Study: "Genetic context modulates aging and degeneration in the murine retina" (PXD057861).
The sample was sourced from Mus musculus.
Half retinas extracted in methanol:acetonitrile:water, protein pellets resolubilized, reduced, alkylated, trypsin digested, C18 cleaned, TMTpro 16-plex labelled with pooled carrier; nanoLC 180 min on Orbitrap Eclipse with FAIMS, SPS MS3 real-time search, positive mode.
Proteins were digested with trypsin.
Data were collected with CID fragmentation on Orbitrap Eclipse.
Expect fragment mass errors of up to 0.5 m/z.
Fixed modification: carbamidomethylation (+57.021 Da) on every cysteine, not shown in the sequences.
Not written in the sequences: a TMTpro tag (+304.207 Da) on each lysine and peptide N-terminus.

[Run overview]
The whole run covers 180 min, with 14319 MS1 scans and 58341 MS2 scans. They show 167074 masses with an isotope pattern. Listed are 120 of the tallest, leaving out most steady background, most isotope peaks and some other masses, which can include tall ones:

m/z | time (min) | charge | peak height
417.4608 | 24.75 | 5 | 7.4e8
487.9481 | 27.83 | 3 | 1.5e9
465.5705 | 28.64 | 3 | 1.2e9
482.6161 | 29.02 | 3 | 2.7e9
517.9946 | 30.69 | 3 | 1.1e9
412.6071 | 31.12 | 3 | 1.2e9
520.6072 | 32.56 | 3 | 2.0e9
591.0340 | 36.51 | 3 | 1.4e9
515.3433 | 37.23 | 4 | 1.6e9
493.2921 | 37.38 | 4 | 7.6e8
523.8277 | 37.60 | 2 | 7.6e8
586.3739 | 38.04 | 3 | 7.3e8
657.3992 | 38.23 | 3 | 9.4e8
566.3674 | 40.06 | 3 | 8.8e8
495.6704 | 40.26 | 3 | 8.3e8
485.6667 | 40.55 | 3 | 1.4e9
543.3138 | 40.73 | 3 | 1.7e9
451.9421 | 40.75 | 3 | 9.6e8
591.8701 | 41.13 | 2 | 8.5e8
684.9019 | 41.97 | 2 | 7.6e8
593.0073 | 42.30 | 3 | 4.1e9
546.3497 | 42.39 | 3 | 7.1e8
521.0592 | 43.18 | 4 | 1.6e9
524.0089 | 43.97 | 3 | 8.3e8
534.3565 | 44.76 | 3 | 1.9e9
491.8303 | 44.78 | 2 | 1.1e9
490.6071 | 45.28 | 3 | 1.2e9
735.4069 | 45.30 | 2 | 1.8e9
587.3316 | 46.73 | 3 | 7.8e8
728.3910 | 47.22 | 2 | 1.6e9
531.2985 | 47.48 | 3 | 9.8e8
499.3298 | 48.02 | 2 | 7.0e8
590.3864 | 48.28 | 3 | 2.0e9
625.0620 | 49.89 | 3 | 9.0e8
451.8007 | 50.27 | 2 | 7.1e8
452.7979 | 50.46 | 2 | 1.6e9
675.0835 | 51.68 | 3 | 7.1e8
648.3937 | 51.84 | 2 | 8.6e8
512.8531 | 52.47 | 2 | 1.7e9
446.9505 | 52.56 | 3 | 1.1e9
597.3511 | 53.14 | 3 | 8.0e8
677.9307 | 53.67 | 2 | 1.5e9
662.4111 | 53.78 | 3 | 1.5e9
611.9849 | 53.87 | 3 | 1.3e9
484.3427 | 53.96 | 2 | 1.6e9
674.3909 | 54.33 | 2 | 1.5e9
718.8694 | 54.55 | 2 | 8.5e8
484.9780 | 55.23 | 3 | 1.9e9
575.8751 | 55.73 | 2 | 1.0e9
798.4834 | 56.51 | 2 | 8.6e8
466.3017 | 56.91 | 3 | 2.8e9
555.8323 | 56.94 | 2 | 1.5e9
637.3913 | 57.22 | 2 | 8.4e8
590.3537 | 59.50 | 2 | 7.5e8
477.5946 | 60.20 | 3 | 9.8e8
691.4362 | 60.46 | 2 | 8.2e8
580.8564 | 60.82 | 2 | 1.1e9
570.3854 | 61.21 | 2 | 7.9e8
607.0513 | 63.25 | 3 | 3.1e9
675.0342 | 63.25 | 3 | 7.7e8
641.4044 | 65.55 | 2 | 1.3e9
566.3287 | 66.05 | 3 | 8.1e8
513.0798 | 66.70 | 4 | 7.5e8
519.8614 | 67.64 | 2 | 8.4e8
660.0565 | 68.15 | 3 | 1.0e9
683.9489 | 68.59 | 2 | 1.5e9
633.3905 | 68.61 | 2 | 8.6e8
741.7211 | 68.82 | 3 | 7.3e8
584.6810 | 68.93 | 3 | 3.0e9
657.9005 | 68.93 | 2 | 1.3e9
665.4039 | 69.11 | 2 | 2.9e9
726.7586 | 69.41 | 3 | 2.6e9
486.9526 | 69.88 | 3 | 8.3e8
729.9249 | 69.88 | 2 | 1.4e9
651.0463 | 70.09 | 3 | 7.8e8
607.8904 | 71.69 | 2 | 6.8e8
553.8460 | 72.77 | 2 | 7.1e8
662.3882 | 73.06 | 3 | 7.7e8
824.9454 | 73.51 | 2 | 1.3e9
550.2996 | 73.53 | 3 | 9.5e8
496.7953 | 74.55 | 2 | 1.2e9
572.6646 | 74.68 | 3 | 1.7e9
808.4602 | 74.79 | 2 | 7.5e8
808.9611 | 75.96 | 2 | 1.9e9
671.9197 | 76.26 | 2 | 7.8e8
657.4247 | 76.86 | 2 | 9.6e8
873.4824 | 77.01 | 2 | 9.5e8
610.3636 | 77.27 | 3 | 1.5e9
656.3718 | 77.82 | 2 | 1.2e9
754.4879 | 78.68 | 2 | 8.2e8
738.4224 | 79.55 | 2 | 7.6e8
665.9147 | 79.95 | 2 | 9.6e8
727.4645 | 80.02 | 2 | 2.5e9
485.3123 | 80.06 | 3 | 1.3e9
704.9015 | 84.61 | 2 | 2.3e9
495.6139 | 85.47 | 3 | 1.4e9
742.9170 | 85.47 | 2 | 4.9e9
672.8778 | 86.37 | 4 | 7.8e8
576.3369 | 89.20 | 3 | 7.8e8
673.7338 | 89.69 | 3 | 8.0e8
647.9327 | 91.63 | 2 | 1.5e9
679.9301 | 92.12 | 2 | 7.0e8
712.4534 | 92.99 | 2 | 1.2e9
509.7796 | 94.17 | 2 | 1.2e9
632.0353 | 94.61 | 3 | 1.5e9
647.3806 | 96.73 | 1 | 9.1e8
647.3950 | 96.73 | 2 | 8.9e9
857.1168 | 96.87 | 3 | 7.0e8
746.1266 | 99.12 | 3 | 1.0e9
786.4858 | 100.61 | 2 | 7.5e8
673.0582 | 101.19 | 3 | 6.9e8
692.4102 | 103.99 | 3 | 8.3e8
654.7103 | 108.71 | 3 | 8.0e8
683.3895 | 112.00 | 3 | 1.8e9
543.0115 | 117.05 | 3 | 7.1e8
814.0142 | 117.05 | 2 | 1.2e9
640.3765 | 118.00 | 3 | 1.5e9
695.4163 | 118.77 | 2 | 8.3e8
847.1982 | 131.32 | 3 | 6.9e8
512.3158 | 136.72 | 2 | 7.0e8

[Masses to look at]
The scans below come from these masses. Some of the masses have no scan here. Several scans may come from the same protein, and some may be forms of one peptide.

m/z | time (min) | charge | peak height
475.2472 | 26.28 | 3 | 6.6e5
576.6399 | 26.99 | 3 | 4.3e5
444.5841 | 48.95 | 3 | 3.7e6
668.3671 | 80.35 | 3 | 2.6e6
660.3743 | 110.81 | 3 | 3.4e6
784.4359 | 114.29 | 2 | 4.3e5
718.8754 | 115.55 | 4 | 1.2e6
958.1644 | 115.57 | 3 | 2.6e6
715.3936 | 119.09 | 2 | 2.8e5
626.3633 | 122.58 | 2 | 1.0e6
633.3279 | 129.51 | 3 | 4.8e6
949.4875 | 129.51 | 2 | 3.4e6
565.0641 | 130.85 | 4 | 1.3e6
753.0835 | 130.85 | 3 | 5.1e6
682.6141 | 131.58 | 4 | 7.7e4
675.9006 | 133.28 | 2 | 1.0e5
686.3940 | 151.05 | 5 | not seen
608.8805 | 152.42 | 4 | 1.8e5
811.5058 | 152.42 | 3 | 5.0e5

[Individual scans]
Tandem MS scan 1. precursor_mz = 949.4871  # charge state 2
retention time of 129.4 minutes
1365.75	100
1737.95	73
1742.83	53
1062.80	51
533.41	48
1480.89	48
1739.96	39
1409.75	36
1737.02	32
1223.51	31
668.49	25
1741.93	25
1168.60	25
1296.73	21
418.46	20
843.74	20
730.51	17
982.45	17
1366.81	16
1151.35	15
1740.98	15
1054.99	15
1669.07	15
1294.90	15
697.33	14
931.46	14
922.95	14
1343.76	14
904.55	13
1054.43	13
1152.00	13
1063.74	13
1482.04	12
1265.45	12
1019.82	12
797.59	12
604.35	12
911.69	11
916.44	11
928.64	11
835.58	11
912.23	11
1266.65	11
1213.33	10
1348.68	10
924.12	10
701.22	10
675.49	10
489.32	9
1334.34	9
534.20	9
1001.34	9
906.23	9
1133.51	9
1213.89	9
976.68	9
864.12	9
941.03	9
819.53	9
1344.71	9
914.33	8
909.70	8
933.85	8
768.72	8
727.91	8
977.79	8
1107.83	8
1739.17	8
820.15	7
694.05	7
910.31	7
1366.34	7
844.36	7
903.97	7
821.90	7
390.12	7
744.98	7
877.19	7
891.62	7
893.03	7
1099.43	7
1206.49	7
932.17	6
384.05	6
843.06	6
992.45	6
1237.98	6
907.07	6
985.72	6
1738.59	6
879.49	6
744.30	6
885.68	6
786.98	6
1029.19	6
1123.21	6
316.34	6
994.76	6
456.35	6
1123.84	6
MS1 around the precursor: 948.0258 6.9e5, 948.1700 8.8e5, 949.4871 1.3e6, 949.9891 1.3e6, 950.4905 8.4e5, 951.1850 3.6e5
Marked peaks: y_3 489.32 | y_5 730.51 | y_6 916.44 | y_8 1223.51 | y_9 1294.90 | y_10 1365.75 | y_11 1480.89 | b_1 418.46 | b_2 533.41 | b_3 604.35 | b_4 675.49 | b_5 835.58 | b_6 982.45 | b_7 1168.60 | b_8 1296.73 | b_9 1409.75 | y_10-NH3 1348.68 | y_11 isotope 1482.04
Match: LDAACFWQIWQR (high)

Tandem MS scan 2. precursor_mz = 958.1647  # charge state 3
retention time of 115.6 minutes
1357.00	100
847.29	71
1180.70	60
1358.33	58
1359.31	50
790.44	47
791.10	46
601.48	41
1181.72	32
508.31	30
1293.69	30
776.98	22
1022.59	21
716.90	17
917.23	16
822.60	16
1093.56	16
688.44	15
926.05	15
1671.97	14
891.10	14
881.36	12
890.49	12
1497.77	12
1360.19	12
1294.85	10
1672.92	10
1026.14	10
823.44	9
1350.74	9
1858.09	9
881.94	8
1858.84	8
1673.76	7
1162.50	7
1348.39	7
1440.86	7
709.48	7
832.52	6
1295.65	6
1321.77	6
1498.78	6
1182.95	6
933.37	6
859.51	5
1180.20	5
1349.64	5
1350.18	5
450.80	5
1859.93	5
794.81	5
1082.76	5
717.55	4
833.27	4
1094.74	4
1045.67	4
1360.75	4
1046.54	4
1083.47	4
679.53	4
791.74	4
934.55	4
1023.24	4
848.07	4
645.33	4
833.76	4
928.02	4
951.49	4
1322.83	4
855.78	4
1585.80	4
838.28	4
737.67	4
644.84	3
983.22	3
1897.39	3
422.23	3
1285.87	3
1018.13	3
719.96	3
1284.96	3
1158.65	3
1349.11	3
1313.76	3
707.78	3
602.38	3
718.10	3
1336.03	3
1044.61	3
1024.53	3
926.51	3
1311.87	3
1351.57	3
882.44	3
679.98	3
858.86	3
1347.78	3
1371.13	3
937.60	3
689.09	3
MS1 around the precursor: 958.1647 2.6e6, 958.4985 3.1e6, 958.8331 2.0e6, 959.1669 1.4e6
Marked peaks: y_6 822.60 | y_7 951.49 | y_8 1022.59 | y_9 1093.56 | y_10 1180.70 | y_11 1293.69 | y_12 1440.86 | y_13 1497.77 | y_15 1671.97 | y_17 1858.09 | b_1 737.67 | b_3^2 508.31 | b_5^2 601.48 | b_7^2 688.44 | b_8^2 716.90 | b_9^2 790.44 | b_10^2 847.29 | b_11^2 890.49 | b_12^2 926.05 | b_14^2 1026.14 | b_15^2 1082.76 | b_12-H2O^2 917.23 | y_6 isotope 823.44 | y_9 isotope 1094.74 | y_10 isotope 1181.72 | y_11 isotope 1294.85 | y_13 isotope 1498.78 | y_15 isotope 1672.92
Match: KYDADSSGFISAAELCNFLR (high)

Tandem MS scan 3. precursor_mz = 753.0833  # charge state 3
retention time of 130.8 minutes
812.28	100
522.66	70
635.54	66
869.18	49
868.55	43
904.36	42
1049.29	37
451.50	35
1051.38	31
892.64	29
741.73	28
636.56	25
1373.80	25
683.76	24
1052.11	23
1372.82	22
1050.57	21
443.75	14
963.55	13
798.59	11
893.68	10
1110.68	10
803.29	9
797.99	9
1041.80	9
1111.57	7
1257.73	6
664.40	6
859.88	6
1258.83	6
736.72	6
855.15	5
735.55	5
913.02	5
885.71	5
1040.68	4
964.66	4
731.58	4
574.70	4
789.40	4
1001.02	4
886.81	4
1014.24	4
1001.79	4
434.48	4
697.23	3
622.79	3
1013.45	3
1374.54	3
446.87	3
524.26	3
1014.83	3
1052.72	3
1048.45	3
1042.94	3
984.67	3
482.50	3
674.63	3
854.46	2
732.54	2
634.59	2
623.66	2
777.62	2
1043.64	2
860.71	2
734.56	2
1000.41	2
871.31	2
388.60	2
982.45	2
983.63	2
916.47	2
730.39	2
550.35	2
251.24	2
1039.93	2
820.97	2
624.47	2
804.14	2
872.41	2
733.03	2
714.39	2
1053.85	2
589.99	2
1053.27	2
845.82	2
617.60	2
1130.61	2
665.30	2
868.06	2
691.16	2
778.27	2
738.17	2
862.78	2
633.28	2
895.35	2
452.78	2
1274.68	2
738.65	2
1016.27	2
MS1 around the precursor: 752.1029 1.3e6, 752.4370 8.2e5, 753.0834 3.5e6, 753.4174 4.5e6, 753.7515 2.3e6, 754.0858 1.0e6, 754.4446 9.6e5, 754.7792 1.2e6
Marked peaks: y_1 451.50 | y_2 522.66 | y_3 635.54 | y_5 885.71 | y_5^2 443.75 | y_7^2 574.70 | y_9^2 683.76 | b_3 664.40 | b_4 777.62 | b_5 892.64 | b_6 963.55 | b_7 1110.68 | b_8 1257.73 | b_9 1372.82 | b_11^2 812.28 | b_12^2 868.55 | b_13^2 904.36 | b_11-H2O^2 803.29 | y_3 isotope 636.56 | b_3 isotope 665.30 | b_5 isotope 893.68 | b_6 isotope 964.66 | b_7 isotope 1111.57 | b_8 isotope 1258.83
Match: ETELDAFFDHLLAK (high)

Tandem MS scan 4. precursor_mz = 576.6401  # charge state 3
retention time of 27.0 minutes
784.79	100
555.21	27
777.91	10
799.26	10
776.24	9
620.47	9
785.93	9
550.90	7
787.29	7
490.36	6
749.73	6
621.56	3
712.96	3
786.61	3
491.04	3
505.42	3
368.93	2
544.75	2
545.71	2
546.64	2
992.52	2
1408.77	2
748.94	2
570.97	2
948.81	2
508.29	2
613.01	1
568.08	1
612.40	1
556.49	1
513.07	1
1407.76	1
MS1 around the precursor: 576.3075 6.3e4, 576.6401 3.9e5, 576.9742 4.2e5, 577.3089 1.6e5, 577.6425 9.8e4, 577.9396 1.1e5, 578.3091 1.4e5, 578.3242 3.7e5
Marked peaks: y_3^2 368.93 | y_5^2 490.36 | y_6^2 555.21 | b_2 505.42 | b_3 620.47 | b_6 992.52 | b_7^2 712.96 | b_3 isotope 621.56
Match: AEDENEKER (high)

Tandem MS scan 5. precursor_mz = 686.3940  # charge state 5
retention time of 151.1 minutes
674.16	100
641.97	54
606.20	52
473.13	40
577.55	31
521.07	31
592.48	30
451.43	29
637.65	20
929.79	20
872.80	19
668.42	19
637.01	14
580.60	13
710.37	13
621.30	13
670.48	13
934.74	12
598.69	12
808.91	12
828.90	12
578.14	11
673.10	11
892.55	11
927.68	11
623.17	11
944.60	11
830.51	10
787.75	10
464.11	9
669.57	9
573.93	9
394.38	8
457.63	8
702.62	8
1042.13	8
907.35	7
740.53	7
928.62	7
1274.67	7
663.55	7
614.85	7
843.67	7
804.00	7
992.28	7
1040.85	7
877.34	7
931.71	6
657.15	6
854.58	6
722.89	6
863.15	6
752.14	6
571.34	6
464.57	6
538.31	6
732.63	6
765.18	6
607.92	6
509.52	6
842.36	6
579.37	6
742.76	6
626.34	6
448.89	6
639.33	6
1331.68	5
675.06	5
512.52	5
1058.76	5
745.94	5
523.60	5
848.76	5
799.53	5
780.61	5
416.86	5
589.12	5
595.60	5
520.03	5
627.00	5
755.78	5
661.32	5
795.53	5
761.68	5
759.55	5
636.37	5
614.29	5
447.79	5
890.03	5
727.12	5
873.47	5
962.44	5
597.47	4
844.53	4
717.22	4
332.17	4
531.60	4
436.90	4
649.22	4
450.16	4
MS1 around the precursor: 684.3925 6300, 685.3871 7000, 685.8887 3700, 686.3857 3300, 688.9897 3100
Marked peaks: y_1 451.43 | y_2 580.60 | y_3 637.65 | y_6 944.60 | y_6^2 473.13 | y_10^2 674.16 | y_13^2 808.91 | b_6 927.68 | b_7 1040.85 | b_7^2 521.07 | b_8^2 577.55 | b_9^2 606.20 | y_5-NH3 830.51 | b_5-H2O 780.61 | b_6 isotope 928.62
Match: VPLPSEILGPVDQYLGVPYAAPPIGEK (fairly high)

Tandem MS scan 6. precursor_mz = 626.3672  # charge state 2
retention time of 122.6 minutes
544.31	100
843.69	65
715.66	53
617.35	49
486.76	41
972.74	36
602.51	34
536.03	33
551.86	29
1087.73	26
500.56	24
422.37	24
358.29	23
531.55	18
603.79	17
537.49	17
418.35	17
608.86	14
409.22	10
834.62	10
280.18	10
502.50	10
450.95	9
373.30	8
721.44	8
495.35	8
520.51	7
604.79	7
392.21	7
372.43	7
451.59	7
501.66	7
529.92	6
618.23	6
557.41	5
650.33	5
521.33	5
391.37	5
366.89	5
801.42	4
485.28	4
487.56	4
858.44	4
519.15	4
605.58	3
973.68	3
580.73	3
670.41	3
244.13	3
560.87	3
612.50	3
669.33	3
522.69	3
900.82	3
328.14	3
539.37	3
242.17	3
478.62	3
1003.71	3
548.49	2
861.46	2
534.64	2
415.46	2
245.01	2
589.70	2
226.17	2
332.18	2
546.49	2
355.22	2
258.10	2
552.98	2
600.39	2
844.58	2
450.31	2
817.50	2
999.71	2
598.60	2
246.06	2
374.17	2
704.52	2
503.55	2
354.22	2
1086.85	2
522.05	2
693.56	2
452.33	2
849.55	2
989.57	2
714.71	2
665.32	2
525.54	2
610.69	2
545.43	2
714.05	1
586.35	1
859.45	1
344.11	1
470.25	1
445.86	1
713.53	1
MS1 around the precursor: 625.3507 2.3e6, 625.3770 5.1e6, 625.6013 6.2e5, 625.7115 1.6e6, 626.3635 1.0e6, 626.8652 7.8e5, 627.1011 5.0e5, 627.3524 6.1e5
Marked peaks: y_2 280.18 | y_3 409.22 | y_4 537.49 | y_5 650.33 | y_6 721.44 | y_7 834.62 | b_1 418.35 | b_2 531.55 | b_3 602.51 | b_4 715.66 | b_5 843.69 | b_6 972.74 | y_3-H2O 391.37 | y_7-NH3 817.50 | p-H2O^2 617.35 | b_5 isotope 844.58 | b_6 isotope 973.68
Match: ILALQENF (high)

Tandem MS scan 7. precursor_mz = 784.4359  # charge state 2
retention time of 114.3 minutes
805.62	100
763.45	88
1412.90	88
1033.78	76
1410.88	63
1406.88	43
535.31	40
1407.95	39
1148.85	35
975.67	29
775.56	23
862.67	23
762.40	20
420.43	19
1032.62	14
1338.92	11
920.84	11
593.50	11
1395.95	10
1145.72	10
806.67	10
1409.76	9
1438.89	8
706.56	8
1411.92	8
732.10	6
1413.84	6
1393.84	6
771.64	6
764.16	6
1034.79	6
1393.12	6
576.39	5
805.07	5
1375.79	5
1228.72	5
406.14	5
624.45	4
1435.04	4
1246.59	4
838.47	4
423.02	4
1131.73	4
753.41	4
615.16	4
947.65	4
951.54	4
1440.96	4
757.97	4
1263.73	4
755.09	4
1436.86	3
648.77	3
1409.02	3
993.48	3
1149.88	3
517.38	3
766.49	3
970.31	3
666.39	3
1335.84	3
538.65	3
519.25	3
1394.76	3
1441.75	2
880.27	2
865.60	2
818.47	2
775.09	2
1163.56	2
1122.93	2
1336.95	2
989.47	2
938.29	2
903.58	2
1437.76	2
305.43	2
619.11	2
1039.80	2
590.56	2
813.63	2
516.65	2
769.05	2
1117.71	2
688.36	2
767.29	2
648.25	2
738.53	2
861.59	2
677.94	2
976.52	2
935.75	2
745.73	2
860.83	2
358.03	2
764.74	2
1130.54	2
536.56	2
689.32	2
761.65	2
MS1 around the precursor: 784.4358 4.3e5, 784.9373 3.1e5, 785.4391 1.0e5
Marked peaks: y_5 593.50 | y_6 706.56 | y_7 805.62 | y_8 920.84 | y_9 1033.78 | y_10 1148.85 | b_1 420.43 | b_2 535.31 | b_4 763.45 | b_5 862.67 | b_6 975.67 | b_7 1032.62 | b_8 1145.72 | b_10 1393.84 | y_5-NH3 576.39 | y_8-NH3 903.58 | y_10-NH3 1131.73 | b_9-H2O 1228.72 | b_10-H2O 1375.79 | p-H2O^2 775.56 | y_7 isotope 806.67 | b_6 isotope 976.52 | y_9 isotope 1034.79 | y_10 isotope 1149.88 | b_10 isotope 1394.76
Match: DDLDVIGLTFR (high)

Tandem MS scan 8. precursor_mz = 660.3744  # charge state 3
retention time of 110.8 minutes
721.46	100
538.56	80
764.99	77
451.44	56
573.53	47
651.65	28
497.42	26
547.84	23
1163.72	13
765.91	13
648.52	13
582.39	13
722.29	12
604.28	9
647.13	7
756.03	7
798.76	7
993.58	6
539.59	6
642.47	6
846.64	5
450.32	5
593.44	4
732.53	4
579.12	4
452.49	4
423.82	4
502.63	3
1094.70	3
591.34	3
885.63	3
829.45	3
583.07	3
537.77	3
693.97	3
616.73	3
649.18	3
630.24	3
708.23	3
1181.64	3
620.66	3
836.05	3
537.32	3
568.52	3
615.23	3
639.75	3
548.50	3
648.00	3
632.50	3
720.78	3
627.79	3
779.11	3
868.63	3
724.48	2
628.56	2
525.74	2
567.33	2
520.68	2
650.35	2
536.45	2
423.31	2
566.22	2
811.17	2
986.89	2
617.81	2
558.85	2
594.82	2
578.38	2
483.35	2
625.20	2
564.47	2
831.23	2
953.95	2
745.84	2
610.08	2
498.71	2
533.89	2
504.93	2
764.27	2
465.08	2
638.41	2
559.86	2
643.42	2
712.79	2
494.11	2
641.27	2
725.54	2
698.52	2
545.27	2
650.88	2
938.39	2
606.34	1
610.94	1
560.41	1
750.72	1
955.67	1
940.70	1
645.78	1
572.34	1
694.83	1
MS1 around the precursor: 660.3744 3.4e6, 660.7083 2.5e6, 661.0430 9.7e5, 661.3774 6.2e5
Marked peaks: y_1 451.44 | y_2 538.56 | y_3 651.65 | y_4 798.76 | y_5 885.63 | b_3 604.28 | b_4 732.53 | b_5 846.64 | b_6 993.58 | b_6^2 497.42 | b_7 1094.70 | b_7^2 547.84 | b_8 1181.64 | b_10^2 721.46 | b_11^2 764.99 | b_8-H2O 1163.72 | b_8-H2O^2 582.39 | y_1 isotope 452.49 | y_2 isotope 539.59
Match: ADIQNFTSFISK (high)

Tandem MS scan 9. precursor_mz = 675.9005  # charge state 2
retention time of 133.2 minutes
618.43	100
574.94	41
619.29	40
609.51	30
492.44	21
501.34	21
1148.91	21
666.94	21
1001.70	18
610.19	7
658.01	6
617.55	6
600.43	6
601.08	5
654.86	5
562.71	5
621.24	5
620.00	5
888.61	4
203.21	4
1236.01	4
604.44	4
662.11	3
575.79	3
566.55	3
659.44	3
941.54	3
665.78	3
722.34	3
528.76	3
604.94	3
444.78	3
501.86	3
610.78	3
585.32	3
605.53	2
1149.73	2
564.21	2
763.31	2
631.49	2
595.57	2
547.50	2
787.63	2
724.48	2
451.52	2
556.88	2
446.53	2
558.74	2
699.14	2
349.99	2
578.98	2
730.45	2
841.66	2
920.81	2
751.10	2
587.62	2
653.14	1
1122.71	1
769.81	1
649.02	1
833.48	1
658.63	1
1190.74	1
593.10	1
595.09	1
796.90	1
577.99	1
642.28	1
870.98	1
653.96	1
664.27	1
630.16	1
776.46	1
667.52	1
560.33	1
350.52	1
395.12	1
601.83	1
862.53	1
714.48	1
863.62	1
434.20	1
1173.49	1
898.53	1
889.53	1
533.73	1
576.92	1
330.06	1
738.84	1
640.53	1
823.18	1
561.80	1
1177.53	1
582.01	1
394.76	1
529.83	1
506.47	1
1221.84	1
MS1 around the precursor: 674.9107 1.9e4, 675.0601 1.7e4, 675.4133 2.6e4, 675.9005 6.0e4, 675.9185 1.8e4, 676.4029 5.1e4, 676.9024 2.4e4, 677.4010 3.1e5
Marked peaks: y_2 203.21 | b_3 617.55 | b_5 787.63 | b_6 888.61 | b_7 1001.70 | b_8 1148.91 | b_9 1236.01 | b_3-NH3 600.43 | p-H2O^2 666.94 | b_6 isotope 889.53 | b_8 isotope 1149.73
Match: ALQLGTLFSP (high)

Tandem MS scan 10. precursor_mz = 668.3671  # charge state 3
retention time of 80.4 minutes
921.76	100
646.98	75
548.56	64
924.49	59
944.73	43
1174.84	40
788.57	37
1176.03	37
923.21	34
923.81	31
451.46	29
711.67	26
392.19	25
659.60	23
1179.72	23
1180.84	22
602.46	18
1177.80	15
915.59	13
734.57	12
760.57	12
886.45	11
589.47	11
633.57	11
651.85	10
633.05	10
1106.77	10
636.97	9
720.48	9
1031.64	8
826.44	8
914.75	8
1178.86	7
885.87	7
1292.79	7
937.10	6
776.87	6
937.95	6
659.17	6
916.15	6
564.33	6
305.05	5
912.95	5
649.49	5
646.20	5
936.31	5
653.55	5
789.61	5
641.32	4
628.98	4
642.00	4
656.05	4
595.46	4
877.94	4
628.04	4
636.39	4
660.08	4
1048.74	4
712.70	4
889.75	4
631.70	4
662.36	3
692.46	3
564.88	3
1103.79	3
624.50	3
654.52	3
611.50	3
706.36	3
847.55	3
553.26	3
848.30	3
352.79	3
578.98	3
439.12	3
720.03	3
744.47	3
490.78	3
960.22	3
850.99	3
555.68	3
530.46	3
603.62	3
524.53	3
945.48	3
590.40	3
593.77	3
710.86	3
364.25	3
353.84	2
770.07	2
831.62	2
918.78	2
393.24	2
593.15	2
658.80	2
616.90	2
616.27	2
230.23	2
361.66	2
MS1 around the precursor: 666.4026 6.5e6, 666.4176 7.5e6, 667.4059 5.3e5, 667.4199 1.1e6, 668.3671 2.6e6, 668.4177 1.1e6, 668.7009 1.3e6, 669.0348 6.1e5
Marked peaks: y_1 451.46 | y_3 711.67 | y_4 826.44 | b_6 1048.74 | b_7 1177.80 | b_7^2 589.47 | b_8 1292.79 | b_8^2 646.98 | b_9^2 720.48 | b_6-NH3 1031.64 | y_3 isotope 712.70 | b_7 isotope 1178.86
Match: NRENVMEDFLK (fairly high)

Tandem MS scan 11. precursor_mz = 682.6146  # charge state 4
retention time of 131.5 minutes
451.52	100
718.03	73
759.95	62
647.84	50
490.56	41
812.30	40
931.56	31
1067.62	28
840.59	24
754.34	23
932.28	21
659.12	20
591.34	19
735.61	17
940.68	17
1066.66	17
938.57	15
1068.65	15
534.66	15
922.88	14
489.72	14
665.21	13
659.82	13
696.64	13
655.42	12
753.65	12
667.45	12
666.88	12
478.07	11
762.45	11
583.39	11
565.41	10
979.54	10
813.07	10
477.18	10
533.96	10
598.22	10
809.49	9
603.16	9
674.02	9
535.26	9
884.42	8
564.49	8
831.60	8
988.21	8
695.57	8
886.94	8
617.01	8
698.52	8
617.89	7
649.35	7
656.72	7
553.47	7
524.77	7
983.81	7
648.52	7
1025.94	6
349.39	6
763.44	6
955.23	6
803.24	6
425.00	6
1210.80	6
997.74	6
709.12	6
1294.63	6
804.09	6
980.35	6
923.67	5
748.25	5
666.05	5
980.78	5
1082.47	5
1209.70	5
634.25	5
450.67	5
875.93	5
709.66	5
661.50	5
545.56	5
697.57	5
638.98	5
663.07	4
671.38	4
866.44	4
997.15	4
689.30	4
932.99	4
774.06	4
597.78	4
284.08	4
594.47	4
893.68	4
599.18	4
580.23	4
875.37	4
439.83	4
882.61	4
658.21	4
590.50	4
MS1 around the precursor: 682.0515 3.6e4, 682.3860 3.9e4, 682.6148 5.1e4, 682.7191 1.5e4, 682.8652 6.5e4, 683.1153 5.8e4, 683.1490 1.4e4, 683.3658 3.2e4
Marked peaks: y_1 451.52 | y_2 564.49 | y_4 735.61 | y_9^2 603.16 | y_10^2 666.88 | y_12^2 774.06 | b_4 809.49 | b_5 938.57 | b_6 1067.62 | b_8 1294.63 | b_8^2 647.84 | b_10^2 762.45 | b_11^2 812.30 | b_12^2 840.59 | b_14^2 940.68 | b_10-H2O^2 753.65 | b_14-H2O^2 931.56 | b_6 isotope 1068.65
Match: EDEMEENLTQVGSILGNLK (high)

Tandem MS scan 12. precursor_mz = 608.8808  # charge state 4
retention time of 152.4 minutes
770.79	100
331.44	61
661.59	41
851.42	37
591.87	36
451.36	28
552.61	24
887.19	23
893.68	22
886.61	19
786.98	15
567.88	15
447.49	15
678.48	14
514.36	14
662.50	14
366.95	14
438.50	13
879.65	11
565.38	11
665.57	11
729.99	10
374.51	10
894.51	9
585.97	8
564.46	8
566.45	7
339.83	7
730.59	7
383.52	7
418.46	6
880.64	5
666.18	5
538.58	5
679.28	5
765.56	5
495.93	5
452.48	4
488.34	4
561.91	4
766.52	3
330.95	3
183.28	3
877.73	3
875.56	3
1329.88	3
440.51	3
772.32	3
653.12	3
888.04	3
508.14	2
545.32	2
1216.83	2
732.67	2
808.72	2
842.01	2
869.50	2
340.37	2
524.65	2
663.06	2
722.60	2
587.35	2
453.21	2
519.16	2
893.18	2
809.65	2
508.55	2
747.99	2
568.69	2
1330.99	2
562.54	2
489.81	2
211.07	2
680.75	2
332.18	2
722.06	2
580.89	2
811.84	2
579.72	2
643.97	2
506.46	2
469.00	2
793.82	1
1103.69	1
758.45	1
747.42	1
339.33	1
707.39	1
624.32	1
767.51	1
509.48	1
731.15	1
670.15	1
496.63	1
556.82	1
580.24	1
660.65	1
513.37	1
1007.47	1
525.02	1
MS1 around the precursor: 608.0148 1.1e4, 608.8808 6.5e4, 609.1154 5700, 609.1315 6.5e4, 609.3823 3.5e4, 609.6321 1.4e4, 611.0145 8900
Marked peaks: y_1 451.36 | y_2 564.46 | y_3 661.59 | y_3^2 331.44 | y_4 732.67 | y_4^2 366.95 | y_11^2 770.79 | b_1 418.46 | b_2 565.38 | b_3 678.48 | b_4 765.56 | b_5 893.68 | b_5^2 447.49 | b_10^2 729.99 | b_11^2 786.98 | b_12^2 851.42 | b_13^2 886.61 | b_5-H2O 875.56 | b_12-H2O^2 842.01 | b_13-H2O^2 877.73 | y_7^2 or b_7^2 552.61 | y_9^2 or b_9^2 665.57 | y_1 isotope 452.48 | y_3 isotope 662.50 | b_5 isotope 894.51
Match: IFLSQPILLELEAPLK (high)

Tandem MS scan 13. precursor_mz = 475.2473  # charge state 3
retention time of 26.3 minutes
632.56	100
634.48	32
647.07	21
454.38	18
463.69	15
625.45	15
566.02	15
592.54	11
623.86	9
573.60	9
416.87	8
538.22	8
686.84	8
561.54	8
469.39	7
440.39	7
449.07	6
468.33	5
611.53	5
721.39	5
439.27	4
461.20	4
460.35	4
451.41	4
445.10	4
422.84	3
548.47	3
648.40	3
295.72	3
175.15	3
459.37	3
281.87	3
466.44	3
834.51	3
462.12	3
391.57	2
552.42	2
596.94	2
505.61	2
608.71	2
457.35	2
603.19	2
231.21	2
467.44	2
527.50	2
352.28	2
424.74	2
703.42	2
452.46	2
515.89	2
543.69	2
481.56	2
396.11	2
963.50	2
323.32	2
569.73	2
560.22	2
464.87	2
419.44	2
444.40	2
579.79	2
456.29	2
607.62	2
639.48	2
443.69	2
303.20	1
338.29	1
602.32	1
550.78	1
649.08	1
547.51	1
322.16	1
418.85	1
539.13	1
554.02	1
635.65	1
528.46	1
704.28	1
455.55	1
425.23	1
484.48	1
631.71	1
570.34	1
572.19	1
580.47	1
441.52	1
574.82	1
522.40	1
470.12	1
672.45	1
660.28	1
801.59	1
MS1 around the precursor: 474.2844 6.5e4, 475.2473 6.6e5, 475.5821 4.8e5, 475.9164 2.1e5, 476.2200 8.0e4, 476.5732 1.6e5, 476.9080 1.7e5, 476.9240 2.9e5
Marked peaks: y_1 175.15 | y_4 592.54 | y_5 721.39 | y_6 834.51 | b_4^2 416.87 | b_5^2 481.56 | b_6^2 561.54 | b_7^2 625.45 | b_2-NH3 573.60
Match: RELEECQR (high)

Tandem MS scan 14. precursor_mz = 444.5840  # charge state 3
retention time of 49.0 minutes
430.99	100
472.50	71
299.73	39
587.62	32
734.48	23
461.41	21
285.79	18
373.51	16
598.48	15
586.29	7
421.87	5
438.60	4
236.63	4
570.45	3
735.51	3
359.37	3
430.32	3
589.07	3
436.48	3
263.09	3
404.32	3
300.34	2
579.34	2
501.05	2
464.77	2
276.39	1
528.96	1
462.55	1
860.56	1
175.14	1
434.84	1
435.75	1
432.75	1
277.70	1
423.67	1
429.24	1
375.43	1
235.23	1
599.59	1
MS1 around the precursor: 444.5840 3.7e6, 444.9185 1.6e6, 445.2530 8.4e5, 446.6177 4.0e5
Marked peaks: y_4 472.50 | y_4^2 236.63 | y_6 734.48 | y_7^2 436.48 | b_1 404.32 | b_2 461.41 | b_3 598.48 | b_3^2 299.73 | b_4^2 373.51 | b_5 860.56 | b_5^2 430.99 | b_5-H2O^2 421.87 | b_2 isotope 462.55 | b_3 isotope 599.59 | y_6 isotope 735.51
Match: VGHFDPVTR (high)

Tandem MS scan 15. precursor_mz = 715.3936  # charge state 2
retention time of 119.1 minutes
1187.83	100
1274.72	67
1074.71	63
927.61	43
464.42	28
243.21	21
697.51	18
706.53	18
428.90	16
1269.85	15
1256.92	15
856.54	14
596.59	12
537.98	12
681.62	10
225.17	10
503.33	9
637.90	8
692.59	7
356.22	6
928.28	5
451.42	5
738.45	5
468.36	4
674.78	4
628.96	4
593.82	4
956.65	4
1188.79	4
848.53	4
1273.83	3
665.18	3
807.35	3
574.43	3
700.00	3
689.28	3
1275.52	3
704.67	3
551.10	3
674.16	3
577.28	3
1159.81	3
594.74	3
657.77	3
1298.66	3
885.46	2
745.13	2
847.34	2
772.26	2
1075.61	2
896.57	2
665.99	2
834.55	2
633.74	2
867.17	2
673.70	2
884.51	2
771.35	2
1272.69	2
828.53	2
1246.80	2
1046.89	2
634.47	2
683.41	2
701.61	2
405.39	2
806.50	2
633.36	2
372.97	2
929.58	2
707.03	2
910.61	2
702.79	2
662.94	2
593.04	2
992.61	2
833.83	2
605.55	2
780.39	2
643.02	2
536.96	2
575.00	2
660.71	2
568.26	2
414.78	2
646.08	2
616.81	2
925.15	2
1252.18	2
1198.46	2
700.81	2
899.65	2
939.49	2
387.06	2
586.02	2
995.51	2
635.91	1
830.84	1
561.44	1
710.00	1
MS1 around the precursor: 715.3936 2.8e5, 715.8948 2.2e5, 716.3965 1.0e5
Marked peaks: y_2 243.21 | y_3 356.22 | y_4 503.33 | y_5 574.43 | y_7 834.55 | b_1 468.36 | b_2 596.59 | b_4 856.54 | b_5 927.61 | b_6 1074.71 | b_7 1187.83 | b_8 1274.72 | y_2-H2O 225.17 | b_3-NH3 692.59 | b_8-H2O 1256.92 | a_3 681.62 | a_4 828.53 | a_7 1159.81 | a_8 1246.80 | p-H2O^2 706.53 | b_6 isotope 1075.61 | b_7 isotope 1188.79 | b_8 isotope 1275.52
Match: YQLFAFISH (high)

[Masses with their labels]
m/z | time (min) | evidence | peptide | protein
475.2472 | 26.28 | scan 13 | RELEECQR | Stub1
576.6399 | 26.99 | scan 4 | AEDENEKER | Ecpas
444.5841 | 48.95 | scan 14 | VGHFDPVTR | Stub1
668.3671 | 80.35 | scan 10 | NRENVMEDFLK | Pfkfb2
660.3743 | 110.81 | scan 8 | ADIQNFTSFISK | Eci1
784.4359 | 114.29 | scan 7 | DDLDVIGLTFR | Arr3
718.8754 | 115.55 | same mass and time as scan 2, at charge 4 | KYDADSSGFISAAELCNFLR | Scgn
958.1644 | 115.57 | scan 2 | KYDADSSGFISAAELCNFLR | Scgn
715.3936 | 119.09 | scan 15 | YQLFAFISH | Usp5
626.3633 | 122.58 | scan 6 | ILALQENF | Scgn
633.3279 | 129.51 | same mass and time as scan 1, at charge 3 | LDAACFWQIWQR | Scgn
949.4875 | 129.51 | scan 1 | LDAACFWQIWQR | Scgn
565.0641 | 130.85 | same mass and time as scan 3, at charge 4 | ETELDAFFDHLLAK | Scgn
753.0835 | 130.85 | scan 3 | ETELDAFFDHLLAK | Scgn
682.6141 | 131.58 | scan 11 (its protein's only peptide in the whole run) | EDEMEENLTQVGSILGNLK | Snap23 (rests on one peptide)
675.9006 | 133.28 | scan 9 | ALQLGTLFSP | Eci1
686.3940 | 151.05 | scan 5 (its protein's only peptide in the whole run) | VPLPSEILGPVDQYLGVPYAAPPIGEK | Nlgn3 (rests on one peptide)
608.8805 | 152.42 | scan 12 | IFLSQPILLELEAPLK | Ppp1ca (or a close relative)
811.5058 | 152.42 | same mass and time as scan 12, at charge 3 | IFLSQPILLELEAPLK | Ppp1ca (or a close relative)

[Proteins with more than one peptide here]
- Scans 1, 2, 3 and 6: 4 peptides of Secretagogin (Scgn, Q91WD9). These scans cover residues 12-23, 34-47, 116-135 and 177-184 of its 276 residues.
- Scans 8 and 9: 2 peptides of Enoyl-CoA delta isomerase 1, mitochondrial (Eci1, P42125). These scans cover residues 192-201 and 259-270 of its 289 residues.
- Scans 13 and 14: 2 peptides of E3 ubiquitin-protein ligase CHIP (Stub1, Q9WUD1). These scans cover residues 176-183 and 265-273 of its 304 residues.